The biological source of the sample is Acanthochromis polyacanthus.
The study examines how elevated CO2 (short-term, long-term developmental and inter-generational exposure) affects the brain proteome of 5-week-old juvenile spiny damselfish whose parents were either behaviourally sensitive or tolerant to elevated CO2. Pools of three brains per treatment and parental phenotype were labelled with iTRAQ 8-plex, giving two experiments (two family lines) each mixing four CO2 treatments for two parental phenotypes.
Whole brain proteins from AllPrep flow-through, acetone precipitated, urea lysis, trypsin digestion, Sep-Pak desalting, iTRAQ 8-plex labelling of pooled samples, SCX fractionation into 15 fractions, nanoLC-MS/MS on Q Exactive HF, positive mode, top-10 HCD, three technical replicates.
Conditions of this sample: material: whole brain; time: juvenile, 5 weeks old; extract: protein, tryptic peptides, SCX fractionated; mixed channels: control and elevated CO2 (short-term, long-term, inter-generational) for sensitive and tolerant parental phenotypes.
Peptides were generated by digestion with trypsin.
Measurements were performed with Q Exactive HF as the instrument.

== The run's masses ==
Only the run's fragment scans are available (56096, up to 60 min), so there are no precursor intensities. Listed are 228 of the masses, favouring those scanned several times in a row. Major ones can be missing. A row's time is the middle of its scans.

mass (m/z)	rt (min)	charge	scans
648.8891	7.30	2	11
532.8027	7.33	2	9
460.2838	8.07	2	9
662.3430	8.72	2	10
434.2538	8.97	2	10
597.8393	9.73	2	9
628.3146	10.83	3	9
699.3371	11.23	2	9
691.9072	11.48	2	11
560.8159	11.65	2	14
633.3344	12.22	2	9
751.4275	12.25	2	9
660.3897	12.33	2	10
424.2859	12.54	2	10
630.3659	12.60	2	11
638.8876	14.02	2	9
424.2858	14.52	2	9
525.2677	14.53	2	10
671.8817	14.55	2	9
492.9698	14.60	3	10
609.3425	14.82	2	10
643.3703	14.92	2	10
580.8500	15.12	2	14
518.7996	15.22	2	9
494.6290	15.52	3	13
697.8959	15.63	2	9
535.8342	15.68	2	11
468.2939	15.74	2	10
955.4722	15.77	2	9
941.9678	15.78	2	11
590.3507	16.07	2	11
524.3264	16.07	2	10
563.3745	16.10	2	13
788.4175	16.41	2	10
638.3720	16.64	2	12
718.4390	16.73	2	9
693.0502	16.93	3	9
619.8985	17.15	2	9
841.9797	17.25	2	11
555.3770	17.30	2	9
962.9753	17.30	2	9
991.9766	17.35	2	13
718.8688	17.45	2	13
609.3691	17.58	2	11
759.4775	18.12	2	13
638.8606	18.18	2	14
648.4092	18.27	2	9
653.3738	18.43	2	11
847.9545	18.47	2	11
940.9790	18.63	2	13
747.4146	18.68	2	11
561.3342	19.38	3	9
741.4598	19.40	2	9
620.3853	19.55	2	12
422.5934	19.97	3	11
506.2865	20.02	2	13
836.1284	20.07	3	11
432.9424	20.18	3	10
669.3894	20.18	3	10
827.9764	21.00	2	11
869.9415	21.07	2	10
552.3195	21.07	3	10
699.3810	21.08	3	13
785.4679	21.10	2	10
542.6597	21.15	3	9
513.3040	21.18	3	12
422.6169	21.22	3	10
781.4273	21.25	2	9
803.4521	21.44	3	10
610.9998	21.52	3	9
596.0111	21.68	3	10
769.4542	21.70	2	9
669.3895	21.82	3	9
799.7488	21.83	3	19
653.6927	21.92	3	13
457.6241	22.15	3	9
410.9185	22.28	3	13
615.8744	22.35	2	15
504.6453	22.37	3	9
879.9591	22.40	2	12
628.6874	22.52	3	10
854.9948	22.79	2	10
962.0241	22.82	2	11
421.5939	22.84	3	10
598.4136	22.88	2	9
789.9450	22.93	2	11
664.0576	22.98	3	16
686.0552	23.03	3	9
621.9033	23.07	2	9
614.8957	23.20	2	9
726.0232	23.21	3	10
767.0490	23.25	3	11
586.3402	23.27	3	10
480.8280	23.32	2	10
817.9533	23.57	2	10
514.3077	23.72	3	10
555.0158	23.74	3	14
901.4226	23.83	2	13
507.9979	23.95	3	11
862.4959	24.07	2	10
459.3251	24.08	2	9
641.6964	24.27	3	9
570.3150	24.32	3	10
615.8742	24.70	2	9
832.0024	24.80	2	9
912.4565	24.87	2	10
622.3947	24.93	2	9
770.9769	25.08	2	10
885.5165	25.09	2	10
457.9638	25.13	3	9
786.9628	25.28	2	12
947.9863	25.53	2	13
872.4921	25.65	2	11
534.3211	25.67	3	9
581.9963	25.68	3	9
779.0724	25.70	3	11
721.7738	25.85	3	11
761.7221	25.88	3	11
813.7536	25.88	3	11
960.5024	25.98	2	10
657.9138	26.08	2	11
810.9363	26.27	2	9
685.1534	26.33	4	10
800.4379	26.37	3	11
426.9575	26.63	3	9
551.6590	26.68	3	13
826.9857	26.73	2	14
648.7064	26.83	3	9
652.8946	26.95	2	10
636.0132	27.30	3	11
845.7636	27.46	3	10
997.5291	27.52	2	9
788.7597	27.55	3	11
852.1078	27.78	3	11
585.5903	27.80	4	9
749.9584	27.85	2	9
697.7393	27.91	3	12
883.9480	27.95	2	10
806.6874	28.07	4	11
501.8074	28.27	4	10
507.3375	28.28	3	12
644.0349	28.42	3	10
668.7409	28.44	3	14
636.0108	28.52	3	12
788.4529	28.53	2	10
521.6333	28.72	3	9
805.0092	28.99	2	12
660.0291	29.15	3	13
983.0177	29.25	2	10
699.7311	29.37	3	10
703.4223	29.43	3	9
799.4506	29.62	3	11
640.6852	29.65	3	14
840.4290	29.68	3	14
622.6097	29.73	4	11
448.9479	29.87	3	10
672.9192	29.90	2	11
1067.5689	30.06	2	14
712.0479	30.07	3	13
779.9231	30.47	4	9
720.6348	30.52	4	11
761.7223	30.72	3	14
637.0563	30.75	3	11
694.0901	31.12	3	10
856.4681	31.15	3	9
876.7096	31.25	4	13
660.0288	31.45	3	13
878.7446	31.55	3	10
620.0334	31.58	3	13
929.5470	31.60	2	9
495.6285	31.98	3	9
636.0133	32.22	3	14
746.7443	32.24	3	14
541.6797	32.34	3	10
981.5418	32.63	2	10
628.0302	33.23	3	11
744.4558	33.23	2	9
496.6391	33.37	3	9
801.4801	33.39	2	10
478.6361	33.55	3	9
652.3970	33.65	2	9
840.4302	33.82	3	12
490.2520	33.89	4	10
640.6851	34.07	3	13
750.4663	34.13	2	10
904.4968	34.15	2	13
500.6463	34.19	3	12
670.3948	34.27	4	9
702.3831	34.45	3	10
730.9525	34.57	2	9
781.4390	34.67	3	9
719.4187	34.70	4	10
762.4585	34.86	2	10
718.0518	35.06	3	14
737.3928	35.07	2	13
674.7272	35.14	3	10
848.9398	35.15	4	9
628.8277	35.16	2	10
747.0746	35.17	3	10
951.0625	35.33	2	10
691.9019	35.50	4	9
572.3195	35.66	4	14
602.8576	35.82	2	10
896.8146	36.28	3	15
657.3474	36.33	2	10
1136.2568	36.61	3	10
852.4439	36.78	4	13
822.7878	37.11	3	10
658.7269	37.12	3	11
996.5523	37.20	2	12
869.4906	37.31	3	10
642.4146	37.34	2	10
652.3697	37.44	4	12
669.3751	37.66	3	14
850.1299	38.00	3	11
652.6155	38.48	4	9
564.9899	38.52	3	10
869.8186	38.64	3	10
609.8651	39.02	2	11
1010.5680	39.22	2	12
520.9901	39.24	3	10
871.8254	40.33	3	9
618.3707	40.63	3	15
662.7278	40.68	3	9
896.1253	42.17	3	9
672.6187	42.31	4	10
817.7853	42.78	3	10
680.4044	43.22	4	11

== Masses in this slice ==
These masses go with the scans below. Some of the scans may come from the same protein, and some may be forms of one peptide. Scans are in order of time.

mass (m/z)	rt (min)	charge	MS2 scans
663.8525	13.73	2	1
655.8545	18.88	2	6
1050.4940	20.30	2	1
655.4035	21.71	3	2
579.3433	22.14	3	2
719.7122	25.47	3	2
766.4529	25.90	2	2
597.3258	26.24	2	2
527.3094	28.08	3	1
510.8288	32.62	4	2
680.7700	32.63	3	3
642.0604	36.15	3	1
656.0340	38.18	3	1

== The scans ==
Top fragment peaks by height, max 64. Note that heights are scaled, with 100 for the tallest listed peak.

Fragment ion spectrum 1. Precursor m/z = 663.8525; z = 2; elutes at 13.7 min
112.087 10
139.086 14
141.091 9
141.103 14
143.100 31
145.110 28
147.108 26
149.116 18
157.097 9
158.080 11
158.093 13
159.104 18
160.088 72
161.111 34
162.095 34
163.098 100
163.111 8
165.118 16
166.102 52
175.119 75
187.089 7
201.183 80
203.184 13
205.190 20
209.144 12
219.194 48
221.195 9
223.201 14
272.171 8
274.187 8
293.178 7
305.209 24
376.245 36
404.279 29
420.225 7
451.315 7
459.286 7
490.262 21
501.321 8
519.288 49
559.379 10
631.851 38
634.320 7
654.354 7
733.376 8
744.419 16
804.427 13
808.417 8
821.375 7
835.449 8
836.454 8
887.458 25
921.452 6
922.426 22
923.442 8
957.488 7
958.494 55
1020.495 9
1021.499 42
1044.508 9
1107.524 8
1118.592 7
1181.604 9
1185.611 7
Proposed sequence: [iTRAQ8plex]-AM[Oxidation]AVDVSTGR - confident
Source protein: Heat shock 70 kDa protein 12A (A0A3Q1GLU8)
Assigned peaks:
112.087 → imm R-NH3
158.093 → y1-NH3
175.119 → y1
376.245 → b1
420.225 → y4
459.286 → b2-CH4SO
519.288 → y5
631.851 → prec-CH4SO 2+
634.320 → y6
733.376 → y7
744.419 → b5-CH4SO
804.427 → y8
808.417 → b5
887.458 → y9-CH4SO

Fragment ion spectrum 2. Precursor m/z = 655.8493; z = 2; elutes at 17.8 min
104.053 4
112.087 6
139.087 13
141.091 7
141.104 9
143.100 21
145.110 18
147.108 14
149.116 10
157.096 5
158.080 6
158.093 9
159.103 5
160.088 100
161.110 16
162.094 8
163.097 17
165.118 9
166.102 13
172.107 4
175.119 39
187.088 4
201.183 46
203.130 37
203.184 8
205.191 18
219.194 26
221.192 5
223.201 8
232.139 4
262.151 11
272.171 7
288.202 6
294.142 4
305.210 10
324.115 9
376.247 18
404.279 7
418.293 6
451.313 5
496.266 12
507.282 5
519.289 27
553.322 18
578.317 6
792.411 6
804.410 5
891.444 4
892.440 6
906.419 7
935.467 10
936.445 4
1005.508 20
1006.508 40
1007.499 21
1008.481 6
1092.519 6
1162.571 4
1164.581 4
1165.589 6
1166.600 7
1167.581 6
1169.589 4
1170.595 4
Against scan 1, the neutral mass is about 16.01 Da lighter. Shared peaks include scan 1's b1, y1, y5 and y8. Moved by the same mass: scan 1's b5 to 792.411.
Proposed sequence: [iTRAQ8plex]-AMAVDVSTGR - fairly confident
Source protein: Heat shock 70 kDa protein 12A (A0A3Q1GLU8)
Assigned peaks:
104.053 → imm M
112.087 → imm R-NH3
158.093 → y1-NH3
175.119 → y1
232.139 → y2
305.210 → tag ion
376.247 → b1
507.282 → b2
519.289 → y5
578.317 → b3
792.411 → b5
804.410 → y8
935.467 → y9

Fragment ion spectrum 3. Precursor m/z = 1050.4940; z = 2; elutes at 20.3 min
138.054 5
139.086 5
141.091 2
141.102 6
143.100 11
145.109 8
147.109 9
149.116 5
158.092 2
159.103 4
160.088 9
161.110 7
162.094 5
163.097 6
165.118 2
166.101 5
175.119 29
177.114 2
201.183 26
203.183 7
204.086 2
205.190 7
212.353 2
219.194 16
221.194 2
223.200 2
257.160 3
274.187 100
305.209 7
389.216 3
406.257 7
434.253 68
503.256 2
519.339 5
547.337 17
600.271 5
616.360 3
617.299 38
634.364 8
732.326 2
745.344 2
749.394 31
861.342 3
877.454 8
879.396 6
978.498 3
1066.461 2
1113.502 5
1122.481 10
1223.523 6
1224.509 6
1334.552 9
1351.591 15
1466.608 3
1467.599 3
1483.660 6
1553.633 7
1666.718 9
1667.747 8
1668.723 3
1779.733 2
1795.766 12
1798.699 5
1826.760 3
Proposed sequence: [iTRAQ8plex]-ELSDQTGGEFDNNDVR - confident
Source protein: Heat shock 70 kDa protein 12A (A0A3Q1GLU8)
Assigned peaks:
158.092 → y1-NH3
175.119 → y1
257.160 → y2-NH3
274.187 → y2
305.209 → tag ion
389.216 → y3
406.257 → a1
434.253 → b1
503.256 → y4
519.339 → a2
547.337 → b2
600.271 → y5-NH3
616.360 → b3-H2O
617.299 → y5
634.364 → b3
732.326 → y6
749.394 → b4
877.454 → b5
879.396 → y7
978.498 → b6
1122.481 → y10
1223.523 → y11
1334.552 → y12-NH3
1351.591 → y12
1466.608 → y13
1483.660 → b11
1553.633 → y14
1666.718 → y15

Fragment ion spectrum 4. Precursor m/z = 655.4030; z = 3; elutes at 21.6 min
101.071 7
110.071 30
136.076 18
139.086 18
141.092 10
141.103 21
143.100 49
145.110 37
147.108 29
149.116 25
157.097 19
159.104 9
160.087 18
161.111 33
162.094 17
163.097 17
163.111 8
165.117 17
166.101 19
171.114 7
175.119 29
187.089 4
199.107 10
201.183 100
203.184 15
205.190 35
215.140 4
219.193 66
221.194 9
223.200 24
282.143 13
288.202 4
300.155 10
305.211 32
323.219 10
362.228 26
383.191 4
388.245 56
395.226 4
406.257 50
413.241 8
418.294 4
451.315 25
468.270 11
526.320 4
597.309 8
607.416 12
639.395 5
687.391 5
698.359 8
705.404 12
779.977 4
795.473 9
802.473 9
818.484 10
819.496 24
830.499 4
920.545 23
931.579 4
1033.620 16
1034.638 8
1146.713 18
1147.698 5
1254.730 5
Proposed sequence: [iTRAQ8plex]-TPTTILLTPDRK[iTRAQ8plex] - confident
Source protein: Heat shock 70 kDa protein 12A (A0A3Q1GLU8)
Assigned peaks:
305.211 → tag ion
406.257 → b1
451.315 → y1
607.416 → y2
687.391 → b4-H2O
705.404 → b4
779.977 → y11 2+
802.473 → y4-NH3
818.484 → b5
819.496 → y4
920.545 → y5
931.579 → b6
1033.620 → y6
1146.713 → y7

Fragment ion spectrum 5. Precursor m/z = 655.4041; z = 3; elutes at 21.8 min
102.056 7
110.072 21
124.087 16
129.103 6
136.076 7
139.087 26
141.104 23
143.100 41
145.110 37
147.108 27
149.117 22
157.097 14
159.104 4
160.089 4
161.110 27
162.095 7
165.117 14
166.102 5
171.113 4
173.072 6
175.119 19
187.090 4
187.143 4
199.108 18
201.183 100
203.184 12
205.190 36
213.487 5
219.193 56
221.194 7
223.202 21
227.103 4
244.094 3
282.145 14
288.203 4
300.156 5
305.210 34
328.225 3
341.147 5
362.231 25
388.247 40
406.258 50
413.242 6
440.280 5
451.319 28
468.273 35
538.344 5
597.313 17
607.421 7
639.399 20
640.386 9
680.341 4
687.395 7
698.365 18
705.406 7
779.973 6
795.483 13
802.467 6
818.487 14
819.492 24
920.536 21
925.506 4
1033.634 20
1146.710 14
The same precursor as scan 4 and at about the same time. Recurring here: scan 4's b5, y1, y2, y4, y5, y6, y7 and y11 2+.
Proposed sequence: [iTRAQ8plex]-TPTTILLTPDRK[iTRAQ8plex] - confident
Source protein: Heat shock 70 kDa protein 12A (A0A3Q1GLU8)
Assigned peaks:
305.210 → tag ion
406.258 → b1
451.319 → y1
607.421 → y2
687.395 → b4-H2O
705.406 → b4
779.973 → y11 2+
802.467 → y4-NH3
818.487 → b5
819.492 → y4
920.536 → y5
1033.634 → y6
1146.710 → y7

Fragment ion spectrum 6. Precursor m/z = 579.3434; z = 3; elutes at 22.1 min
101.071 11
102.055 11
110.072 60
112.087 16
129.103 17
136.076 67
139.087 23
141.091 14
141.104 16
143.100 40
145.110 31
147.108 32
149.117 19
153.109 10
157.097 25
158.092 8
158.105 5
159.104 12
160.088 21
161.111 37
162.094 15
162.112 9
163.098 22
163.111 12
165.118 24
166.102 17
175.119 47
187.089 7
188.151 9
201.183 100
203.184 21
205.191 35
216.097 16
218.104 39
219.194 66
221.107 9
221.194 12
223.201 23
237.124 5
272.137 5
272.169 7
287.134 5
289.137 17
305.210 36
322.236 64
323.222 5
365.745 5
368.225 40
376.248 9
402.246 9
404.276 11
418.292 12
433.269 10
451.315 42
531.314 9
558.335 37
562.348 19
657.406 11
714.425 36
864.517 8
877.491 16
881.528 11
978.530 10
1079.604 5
Proposed sequence: [iTRAQ8plex]-RSPLTYGVGVLNR - confident
Source protein: Heat shock 70 kDa protein 12A (A0A3Q1GLU8)
Assigned peaks:
112.087 → imm R-NH3
136.076 → imm Y
158.092 → y1-NH3
175.119 → y1
272.137 → y2-NH3
305.210 → tag ion
402.246 → y3
531.314 → b2-NH3
558.335 → y5
657.406 → y6
714.425 → y7
877.491 → y8
978.530 → y9
1079.604 → b7

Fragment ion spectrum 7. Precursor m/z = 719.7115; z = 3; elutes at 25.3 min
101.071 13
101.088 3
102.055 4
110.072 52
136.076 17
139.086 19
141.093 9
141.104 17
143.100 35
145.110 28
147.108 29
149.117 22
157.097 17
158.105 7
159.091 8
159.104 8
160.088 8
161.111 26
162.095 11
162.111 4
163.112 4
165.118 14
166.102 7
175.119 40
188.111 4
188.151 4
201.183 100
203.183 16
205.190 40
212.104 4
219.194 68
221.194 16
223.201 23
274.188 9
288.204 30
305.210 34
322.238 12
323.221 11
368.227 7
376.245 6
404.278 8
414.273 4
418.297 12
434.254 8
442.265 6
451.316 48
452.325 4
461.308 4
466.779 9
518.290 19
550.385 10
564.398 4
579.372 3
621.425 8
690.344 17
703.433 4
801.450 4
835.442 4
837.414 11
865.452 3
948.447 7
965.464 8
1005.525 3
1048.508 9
Proposed sequence: [iTRAQ8plex]-REIQTLM[Oxidation]QFGDTEIR - fairly confident
Source protein: Heat shock 70 kDa protein 12A (A0A3Q1GLU8)
Assigned peaks:
101.071 → imm Q
102.055 → imm E
175.119 → y1
288.204 → y2
305.210 → tag ion
461.308 → b1
466.779 → b5 2+
518.290 → y4
690.344 → y6
703.433 → b3
837.414 → y7
948.447 → y8-NH3
965.464 → y8
1048.508 → y9-CH4SO

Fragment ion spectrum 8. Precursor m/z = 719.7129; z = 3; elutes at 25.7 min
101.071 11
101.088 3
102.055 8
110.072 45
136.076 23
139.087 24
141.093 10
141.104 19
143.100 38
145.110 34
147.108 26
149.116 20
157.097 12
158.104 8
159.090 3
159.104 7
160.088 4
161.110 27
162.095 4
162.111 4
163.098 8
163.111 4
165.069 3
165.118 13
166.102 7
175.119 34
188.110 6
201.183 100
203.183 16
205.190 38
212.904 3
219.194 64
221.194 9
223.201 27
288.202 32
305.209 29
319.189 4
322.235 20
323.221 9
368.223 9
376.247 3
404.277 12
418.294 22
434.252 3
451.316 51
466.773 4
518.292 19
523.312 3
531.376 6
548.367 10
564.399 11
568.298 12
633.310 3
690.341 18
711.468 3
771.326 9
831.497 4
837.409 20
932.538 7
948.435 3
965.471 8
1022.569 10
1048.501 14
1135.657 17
Same precursor as scan 7 and at about the same time. Shared peaks include that scan's b5 2+, y1, y2, y4, y6, y7 and y8.
Proposed sequence: [iTRAQ8plex]-REIQTLM[Oxidation]QFGDTEIR - fairly confident
Source protein: Heat shock 70 kDa protein 12A (A0A3Q1GLU8)
Assigned peaks:
101.071 → imm Q
102.055 → imm E
175.119 → y1
288.202 → y2
466.773 → b5 2+
518.292 → y4
523.312 → b6 2+
633.310 → y5
690.341 → y6
831.497 → b4
837.409 → y7
932.538 → b5
948.435 → y8-NH3
965.471 → y8
1048.501 → y9-CH4SO

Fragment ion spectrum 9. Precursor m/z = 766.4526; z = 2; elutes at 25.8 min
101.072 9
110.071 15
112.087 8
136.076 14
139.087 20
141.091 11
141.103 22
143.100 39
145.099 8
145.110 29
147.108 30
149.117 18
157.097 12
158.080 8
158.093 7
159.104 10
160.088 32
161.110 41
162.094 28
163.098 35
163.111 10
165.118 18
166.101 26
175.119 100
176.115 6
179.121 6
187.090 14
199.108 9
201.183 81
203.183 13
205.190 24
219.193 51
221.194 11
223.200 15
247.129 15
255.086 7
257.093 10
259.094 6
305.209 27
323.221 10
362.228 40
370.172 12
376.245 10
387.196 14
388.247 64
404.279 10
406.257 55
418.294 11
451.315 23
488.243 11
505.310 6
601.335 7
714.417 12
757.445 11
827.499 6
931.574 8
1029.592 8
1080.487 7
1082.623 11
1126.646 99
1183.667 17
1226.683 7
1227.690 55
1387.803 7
Against scan 4, the neutral mass is about 432.30 Da lighter. The peaks in common include that scan's b1 and b6. Moved by the same mass: scan 4's y2 to 175.119 (y1 here), y4 to 387.196 (y3 here), y5 to 488.243 (y4 here), y6 to 601.335 (y5 here), y7 to 714.417 (y6 here).
Proposed sequence: [iTRAQ8plex]-TPTTILLTPDR - confident
Source protein: Heat shock 70 kDa protein 12A (A0A3Q1GLU8)
Assigned peaks:
112.087 → imm R-NH3
158.093 → y1-NH3
175.119 → y1
370.172 → y3-NH3
387.196 → y3
406.257 → b1
488.243 → y4
601.335 → y5
714.417 → y6
757.445 → prec-H2O 2+
827.499 → y7
931.574 → b6
1029.592 → y9
1126.646 → y10

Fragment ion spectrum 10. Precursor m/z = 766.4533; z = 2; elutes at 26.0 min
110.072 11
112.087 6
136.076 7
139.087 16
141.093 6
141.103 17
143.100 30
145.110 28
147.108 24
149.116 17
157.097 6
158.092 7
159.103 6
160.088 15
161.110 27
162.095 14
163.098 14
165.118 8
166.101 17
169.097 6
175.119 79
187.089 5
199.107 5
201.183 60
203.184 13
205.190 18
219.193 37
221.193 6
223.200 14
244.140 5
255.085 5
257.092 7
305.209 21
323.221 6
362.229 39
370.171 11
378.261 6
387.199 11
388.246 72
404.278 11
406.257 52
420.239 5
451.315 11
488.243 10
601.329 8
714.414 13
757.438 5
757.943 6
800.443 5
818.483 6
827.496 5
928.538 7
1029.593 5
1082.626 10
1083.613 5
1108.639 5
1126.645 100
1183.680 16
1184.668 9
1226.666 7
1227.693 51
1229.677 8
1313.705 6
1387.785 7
Same precursor as scan 9 and at about the same time. The peaks in common include scan 9's y1, y3, y4, y5, y6, y7, y9 and y10.
Proposed sequence: [iTRAQ8plex]-TPTTILLTPDR - confident
Source protein: Heat shock 70 kDa protein 12A (A0A3Q1GLU8)
Assigned peaks:
112.087 → imm R-NH3
158.092 → y1-NH3
175.119 → y1
305.209 → tag ion
370.171 → y3-NH3
378.261 → a1
387.199 → y3
406.257 → b1
488.243 → y4
601.329 → y5
714.414 → y6
757.943 → prec-NH3 2+
818.483 → b5
827.496 → y7
928.538 → y8
1029.593 → y9
1108.639 → y10-H2O
1126.645 → y10

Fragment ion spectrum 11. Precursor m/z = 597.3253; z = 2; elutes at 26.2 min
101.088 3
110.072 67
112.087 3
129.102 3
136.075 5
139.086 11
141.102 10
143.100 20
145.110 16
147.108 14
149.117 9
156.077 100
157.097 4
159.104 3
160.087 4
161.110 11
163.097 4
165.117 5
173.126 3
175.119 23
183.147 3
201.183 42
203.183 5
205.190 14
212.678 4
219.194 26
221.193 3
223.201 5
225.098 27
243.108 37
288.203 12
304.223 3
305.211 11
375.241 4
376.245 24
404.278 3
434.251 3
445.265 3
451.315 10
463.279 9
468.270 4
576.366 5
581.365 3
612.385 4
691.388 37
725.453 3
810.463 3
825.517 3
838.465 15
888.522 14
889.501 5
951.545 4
Proposed sequence: [iTRAQ8plex]-ASIDFLSH - confident
Source protein: Heat shock 70 kDa protein 12A (A0A3Q1GLU8)
Assigned peaks:
110.072 → imm H
156.077 → y1
225.098 → y2-H2O
243.108 → y2
305.211 → tag ion
376.245 → b1
445.265 → b2-H2O
463.279 → b2
576.366 → b3
691.388 → b4
810.463 → a5
838.465 → b5
951.545 → b6

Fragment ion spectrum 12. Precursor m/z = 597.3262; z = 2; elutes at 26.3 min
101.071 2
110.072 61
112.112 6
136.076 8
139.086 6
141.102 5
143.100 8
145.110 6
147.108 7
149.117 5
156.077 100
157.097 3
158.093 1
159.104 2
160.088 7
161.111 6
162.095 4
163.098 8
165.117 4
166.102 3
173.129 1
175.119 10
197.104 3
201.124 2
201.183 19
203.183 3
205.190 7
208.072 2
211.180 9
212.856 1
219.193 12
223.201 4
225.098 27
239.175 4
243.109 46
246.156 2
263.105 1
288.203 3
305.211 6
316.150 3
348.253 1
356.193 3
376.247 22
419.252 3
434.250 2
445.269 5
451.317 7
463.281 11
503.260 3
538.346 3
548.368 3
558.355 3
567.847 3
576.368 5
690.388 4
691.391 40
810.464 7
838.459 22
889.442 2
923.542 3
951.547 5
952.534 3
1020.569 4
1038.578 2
The same precursor as scan 11 and at about the same time. Recurring here: that scan's b1, b2, b3, b4, b5, b6, y1 and y2.
Proposed sequence: [iTRAQ8plex]-ASIDFLSH - confident
Source protein: Heat shock 70 kDa protein 12A (A0A3Q1GLU8)
Assigned peaks:
110.072 → imm H
156.077 → y1
173.129 → int(SI-CO)
201.124 → int(SI)
225.098 → y2-H2O
243.109 → y2
263.105 → int(DF)
305.211 → tag ion
316.150 → int(SID)
348.253 → a1
356.193 → y3
376.247 → b1
445.269 → b2-H2O
463.281 → b2
503.260 → y4
548.368 → a3
558.355 → b3-H2O
576.368 → b3
691.391 → b4
810.464 → a5
838.459 → b5
951.547 → b6
1020.569 → b7-H2O
1038.578 → b7

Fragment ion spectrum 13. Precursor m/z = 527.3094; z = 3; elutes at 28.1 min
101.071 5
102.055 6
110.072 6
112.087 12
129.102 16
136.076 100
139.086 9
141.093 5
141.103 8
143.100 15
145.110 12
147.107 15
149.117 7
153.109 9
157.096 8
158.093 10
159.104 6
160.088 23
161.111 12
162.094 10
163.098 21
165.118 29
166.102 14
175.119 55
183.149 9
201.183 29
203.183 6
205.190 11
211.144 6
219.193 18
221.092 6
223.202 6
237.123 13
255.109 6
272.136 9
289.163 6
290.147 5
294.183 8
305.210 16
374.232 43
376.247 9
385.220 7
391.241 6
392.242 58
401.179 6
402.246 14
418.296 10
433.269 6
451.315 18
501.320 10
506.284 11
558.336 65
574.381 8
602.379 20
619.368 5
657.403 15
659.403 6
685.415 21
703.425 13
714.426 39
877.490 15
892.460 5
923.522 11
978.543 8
Against scan 6, this peptide measures about 156.10 Da lighter. Shared peaks include that scan's y1, y3, y5, y6, y7, y8 and y9. Shifted by that mass: scan 6's b7 to 923.522 (b6 here).
Proposed sequence: [iTRAQ8plex]-SPLTYGVGVLNR - confident
Source protein: Heat shock 70 kDa protein 12A (A0A3Q1GLU8)
Assigned peaks:
112.087 → imm R-NH3
129.102 → int(GV-CO)
136.076 → imm Y
157.096 → int(GV)
158.093 → y1-NH3
175.119 → y1
183.149 → int(PL-CO)
211.144 → int(PL)
221.092 → int(YG)
272.136 → y2-NH3
289.163 → y2
385.220 → y3-NH3
392.242 → b1
402.246 → y3
501.320 → y4
558.336 → y5
574.381 → a3
602.379 → b3
657.403 → y6
685.415 → b4-H2O
703.425 → b4
714.426 → y7
877.490 → y8
923.522 → b6
978.543 → y9

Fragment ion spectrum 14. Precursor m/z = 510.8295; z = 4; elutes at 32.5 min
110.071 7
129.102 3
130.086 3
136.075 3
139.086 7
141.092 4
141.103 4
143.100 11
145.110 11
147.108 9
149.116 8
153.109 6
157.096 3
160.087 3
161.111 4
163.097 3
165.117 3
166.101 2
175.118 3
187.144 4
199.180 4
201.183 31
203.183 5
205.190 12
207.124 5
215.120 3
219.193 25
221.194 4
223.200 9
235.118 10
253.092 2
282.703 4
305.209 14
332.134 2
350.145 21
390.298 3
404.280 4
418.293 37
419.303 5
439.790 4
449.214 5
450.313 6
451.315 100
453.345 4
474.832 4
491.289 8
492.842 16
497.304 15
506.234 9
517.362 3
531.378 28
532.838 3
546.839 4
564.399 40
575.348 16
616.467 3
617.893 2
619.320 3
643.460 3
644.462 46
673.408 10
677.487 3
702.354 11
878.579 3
Proposed sequence: [iTRAQ8plex]-IIIPHDVGLTILK[iTRAQ8plex] - confident
Source protein: Heat shock 70 kDa protein 12A (A0A3Q1GLU8)
Assigned peaks:
110.071 → imm H
129.102 → int(VG-CO)
157.096 → int(VG)
207.124 → int(PH-CO)
235.118 → int(PH)
253.092 → int(HD)
282.703 → y2 2+
305.209 → tag ion
350.145 → int(PHD)
390.298 → a1
418.293 → b1
439.790 → b5 2+
449.214 → int(PHDV)
451.315 → y1
474.832 → y6 2+
497.304 → b6 2+
506.234 → int(PHDVG)
531.378 → b2
546.839 → b7 2+
564.399 → y2
575.348 → b8 2+
616.467 → a3
619.320 → int(PHDVGL)
644.462 → b3
673.408 → b10-H2O 2+
677.487 → y3
878.579 → b5

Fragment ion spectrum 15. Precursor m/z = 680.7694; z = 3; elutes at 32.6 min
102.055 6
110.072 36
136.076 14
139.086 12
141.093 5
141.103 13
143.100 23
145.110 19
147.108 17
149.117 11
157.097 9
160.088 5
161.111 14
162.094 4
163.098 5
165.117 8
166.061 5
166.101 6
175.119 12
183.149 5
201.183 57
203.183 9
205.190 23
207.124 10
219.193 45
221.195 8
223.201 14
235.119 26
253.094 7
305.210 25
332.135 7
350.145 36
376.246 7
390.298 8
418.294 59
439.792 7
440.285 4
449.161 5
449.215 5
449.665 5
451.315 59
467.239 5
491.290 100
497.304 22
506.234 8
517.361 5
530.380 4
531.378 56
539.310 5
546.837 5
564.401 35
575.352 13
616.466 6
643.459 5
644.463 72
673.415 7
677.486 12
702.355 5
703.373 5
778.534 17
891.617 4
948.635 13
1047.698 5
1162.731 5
The same neutral mass as scan 14, at another charge and at about the same time. The peaks in common include scan 14's b3, b5 2+, b6 2+, b7 2+, b8 2+, y1, y2 and y3.
Proposed sequence: [iTRAQ8plex]-IIIPHDVGLTILK[iTRAQ8plex] - confident
Source protein: Heat shock 70 kDa protein 12A (A0A3Q1GLU8)
Assigned peaks:
110.072 → imm H
157.097 → int(VG)
207.124 → int(PH-CO)
235.119 → int(PH)
253.094 → int(HD)
305.210 → tag ion
350.145 → int(PHD)
390.298 → a1
418.294 → b1
439.792 → b5 2+
449.215 → int(PHDV)
451.315 → y1
497.304 → b6 2+
506.234 → int(PHDVG)
531.378 → b2
546.837 → b7 2+
564.401 → y2
575.352 → b8 2+
616.466 → a3
644.463 → b3
673.415 → b10-H2O 2+
677.486 → y3
778.534 → y4
891.617 → y5
948.635 → y6
1047.698 → y7
1162.731 → y8

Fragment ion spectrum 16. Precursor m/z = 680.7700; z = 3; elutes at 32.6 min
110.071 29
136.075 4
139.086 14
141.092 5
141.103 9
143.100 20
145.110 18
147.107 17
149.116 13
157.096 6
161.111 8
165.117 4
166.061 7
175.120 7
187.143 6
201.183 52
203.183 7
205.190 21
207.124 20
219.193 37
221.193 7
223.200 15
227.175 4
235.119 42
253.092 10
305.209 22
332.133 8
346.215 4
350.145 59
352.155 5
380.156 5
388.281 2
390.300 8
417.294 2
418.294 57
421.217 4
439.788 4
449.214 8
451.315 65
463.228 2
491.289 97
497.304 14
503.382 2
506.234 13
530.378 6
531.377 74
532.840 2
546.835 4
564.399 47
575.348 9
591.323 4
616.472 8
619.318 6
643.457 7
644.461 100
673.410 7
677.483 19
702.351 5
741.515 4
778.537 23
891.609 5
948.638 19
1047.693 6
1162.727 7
Same neutral mass as scan 14, at another charge and at about the same time. The peaks in common include that scan's b3, b5 2+, b6 2+, b7 2+, b8 2+, y1, y2 and y3.
Proposed sequence: [iTRAQ8plex]-IIIPHDVGLTILK[iTRAQ8plex] - confident
Source protein: Heat shock 70 kDa protein 12A (A0A3Q1GLU8)
Assigned peaks:
110.071 → imm H
157.096 → int(VG)
207.124 → int(PH-CO)
227.175 → int(II)
235.119 → int(PH)
253.092 → int(HD)
305.209 → tag ion
350.145 → int(PHD)
390.300 → a1
418.294 → b1
439.788 → b5 2+
449.214 → int(PHDV)
451.315 → y1
463.228 → int(IPHD)
497.304 → b6 2+
503.382 → a2
506.234 → int(PHDVG)
531.377 → b2
546.835 → b7 2+
564.399 → y2
575.348 → b8 2+
616.472 → a3
619.318 → int(PHDVGL)
644.461 → b3
673.410 → b10-H2O 2+
677.483 → y3
741.515 → b4
778.537 → y4
891.609 → y5
948.638 → y6
1047.693 → y7
1162.727 → y8

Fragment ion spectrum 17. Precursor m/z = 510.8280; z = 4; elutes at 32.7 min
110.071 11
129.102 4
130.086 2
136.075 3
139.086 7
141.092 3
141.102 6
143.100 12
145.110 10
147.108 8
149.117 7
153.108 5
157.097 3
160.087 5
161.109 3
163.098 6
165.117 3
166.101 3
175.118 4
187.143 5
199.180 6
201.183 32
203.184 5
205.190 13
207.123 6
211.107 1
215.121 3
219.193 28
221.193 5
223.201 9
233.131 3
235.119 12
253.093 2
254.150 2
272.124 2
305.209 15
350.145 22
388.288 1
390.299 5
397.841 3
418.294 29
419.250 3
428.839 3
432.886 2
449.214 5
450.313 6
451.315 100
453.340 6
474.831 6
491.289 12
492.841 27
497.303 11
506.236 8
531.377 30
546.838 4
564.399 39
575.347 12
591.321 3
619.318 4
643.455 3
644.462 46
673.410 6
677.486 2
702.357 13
The same neutral mass as scan 15, at another charge and at about the same time. The peaks in common include scan 15's b2, b3, b6 2+, b7 2+, b8 2+, y1, y2 and y3.
Proposed sequence: [iTRAQ8plex]-IIIPHDVGLTILK[iTRAQ8plex] - fairly confident
Source protein: Heat shock 70 kDa protein 12A (A0A3Q1GLU8)
Assigned peaks:
110.071 → imm H
129.102 → int(VG-CO)
157.097 → int(VG)
207.123 → int(PH-CO)
235.119 → int(PH)
253.093 → int(HD)
272.124 → int(DVG)
305.209 → tag ion
350.145 → int(PHD)
390.299 → a1
418.294 → b1
449.214 → int(PHDV)
451.315 → y1
497.303 → b6 2+
506.236 → int(PHDVG)
531.377 → b2
546.838 → b7 2+
564.399 → y2
575.347 → b8 2+
619.318 → int(PHDVGL)
644.462 → b3
673.410 → b10-H2O 2+
677.486 → y3

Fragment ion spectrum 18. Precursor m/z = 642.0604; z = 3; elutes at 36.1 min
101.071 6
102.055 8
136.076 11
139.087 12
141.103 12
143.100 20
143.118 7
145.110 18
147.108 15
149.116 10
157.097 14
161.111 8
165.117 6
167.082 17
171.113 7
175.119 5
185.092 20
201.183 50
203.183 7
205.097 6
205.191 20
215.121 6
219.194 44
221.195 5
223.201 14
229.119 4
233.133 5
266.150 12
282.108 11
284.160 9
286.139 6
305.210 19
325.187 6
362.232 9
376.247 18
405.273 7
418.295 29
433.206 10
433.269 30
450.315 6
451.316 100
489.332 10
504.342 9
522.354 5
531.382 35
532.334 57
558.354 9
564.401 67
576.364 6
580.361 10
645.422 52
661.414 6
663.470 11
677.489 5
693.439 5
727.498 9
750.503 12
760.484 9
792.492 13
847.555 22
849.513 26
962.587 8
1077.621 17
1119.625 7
Proposed sequence: [iTRAQ8plex]-GAVLFGLDPSVIK[iTRAQ8plex] - confident
Source protein: Heat shock 70 kDa protein 12A (A0A3Q1GLU8)
Assigned peaks:
143.118 → int(AV-CO)
157.097 → int(PS-CO)
167.082 → int(PS-H2O)
171.113 → int(AV)
185.092 → int(PS)
205.097 → int(FG)
229.119 → int(LD)
266.150 → int(PSV-H2O)
284.160 → int(PSV)
286.139 → int(GLD)
305.210 → tag ion
362.232 → b1
405.273 → a2
433.206 → int(FGLD)
433.269 → b2
451.316 → y1
504.342 → a3
532.334 → b3
564.401 → y2
645.422 → b4
663.470 → y3
750.503 → y4
792.492 → b5
847.555 → y5
849.513 → b6
962.587 → b7
1077.621 → b8

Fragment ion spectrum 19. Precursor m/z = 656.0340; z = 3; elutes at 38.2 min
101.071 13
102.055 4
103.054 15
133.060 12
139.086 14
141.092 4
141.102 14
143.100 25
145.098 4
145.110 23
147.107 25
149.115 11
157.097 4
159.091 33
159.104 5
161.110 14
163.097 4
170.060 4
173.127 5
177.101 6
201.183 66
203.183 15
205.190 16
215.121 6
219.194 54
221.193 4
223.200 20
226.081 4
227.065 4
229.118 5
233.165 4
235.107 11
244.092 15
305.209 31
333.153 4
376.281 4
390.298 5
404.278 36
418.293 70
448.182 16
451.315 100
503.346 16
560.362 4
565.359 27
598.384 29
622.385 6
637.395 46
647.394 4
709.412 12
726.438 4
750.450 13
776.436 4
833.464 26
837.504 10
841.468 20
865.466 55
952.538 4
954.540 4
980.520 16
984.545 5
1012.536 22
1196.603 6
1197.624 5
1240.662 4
Proposed sequence: [iTRAQ8plex]-IFGQDFIDQFK[iTRAQ8plex] - confident
Source protein: Heat shock 70 kDa protein 12A (A0A3Q1GLU8)
Assigned peaks:
101.071 → imm Q
305.209 → tag ion
333.153 → int(FGQ)
390.298 → a1
418.293 → b1
448.182 → int(FGQD)
451.315 → y1
565.359 → b2
598.384 → y2
622.385 → b3
709.412 → y3-NH3
726.438 → y3
750.450 → b4
841.468 → y4
865.466 → b5
954.540 → y5
984.545 → a6
1012.536 → b6
1240.662 → b8

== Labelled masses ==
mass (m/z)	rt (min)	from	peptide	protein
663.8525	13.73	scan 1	[iTRAQ8plex]-AM[Oxidation]AVDVSTGR	Heat shock 70 kDa protein 12A (A0A3Q1GLU8)
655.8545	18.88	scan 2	[iTRAQ8plex]-AMAVDVSTGR	Heat shock 70 kDa protein 12A (A0A3Q1GLU8)
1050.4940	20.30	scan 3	[iTRAQ8plex]-ELSDQTGGEFDNNDVR	Heat shock 70 kDa protein 12A (A0A3Q1GLU8)
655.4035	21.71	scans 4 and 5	[iTRAQ8plex]-TPTTILLTPDRK[iTRAQ8plex]	Heat shock 70 kDa protein 12A (A0A3Q1GLU8)
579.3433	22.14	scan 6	[iTRAQ8plex]-RSPLTYGVGVLNR	Heat shock 70 kDa protein 12A (A0A3Q1GLU8)
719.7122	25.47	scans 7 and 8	[iTRAQ8plex]-REIQTLM[Oxidation]QFGDTEIR	Heat shock 70 kDa protein 12A (A0A3Q1GLU8)
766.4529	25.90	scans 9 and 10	[iTRAQ8plex]-TPTTILLTPDR	Heat shock 70 kDa protein 12A (A0A3Q1GLU8)
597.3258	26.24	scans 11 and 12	[iTRAQ8plex]-ASIDFLSH	Heat shock 70 kDa protein 12A (A0A3Q1GLU8)
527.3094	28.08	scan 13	[iTRAQ8plex]-SPLTYGVGVLNR	Heat shock 70 kDa protein 12A (A0A3Q1GLU8)
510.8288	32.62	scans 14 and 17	[iTRAQ8plex]-IIIPHDVGLTILK[iTRAQ8plex]	Heat shock 70 kDa protein 12A (A0A3Q1GLU8)
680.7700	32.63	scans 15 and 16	[iTRAQ8plex]-IIIPHDVGLTILK[iTRAQ8plex]	Heat shock 70 kDa protein 12A (A0A3Q1GLU8)
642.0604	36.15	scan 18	[iTRAQ8plex]-GAVLFGLDPSVIK[iTRAQ8plex]	Heat shock 70 kDa protein 12A (A0A3Q1GLU8)
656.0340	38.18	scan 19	[iTRAQ8plex]-IFGQDFIDQFK[iTRAQ8plex]	Heat shock 70 kDa protein 12A (A0A3Q1GLU8)

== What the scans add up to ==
- Scans 1, 2, 3, 4, 5, 6, 7, 8, 9, 10, 11, 12, 13, 14, 15, 16, 17, 18 and 19: 11 peptides of Heat shock 70 kDa protein 12A (A0A3Q1GLU8). These scans cover residues 97-108, 181-196, 360-370, 502-527, 530-542, 636-660 and 664-671 of its 671 residues.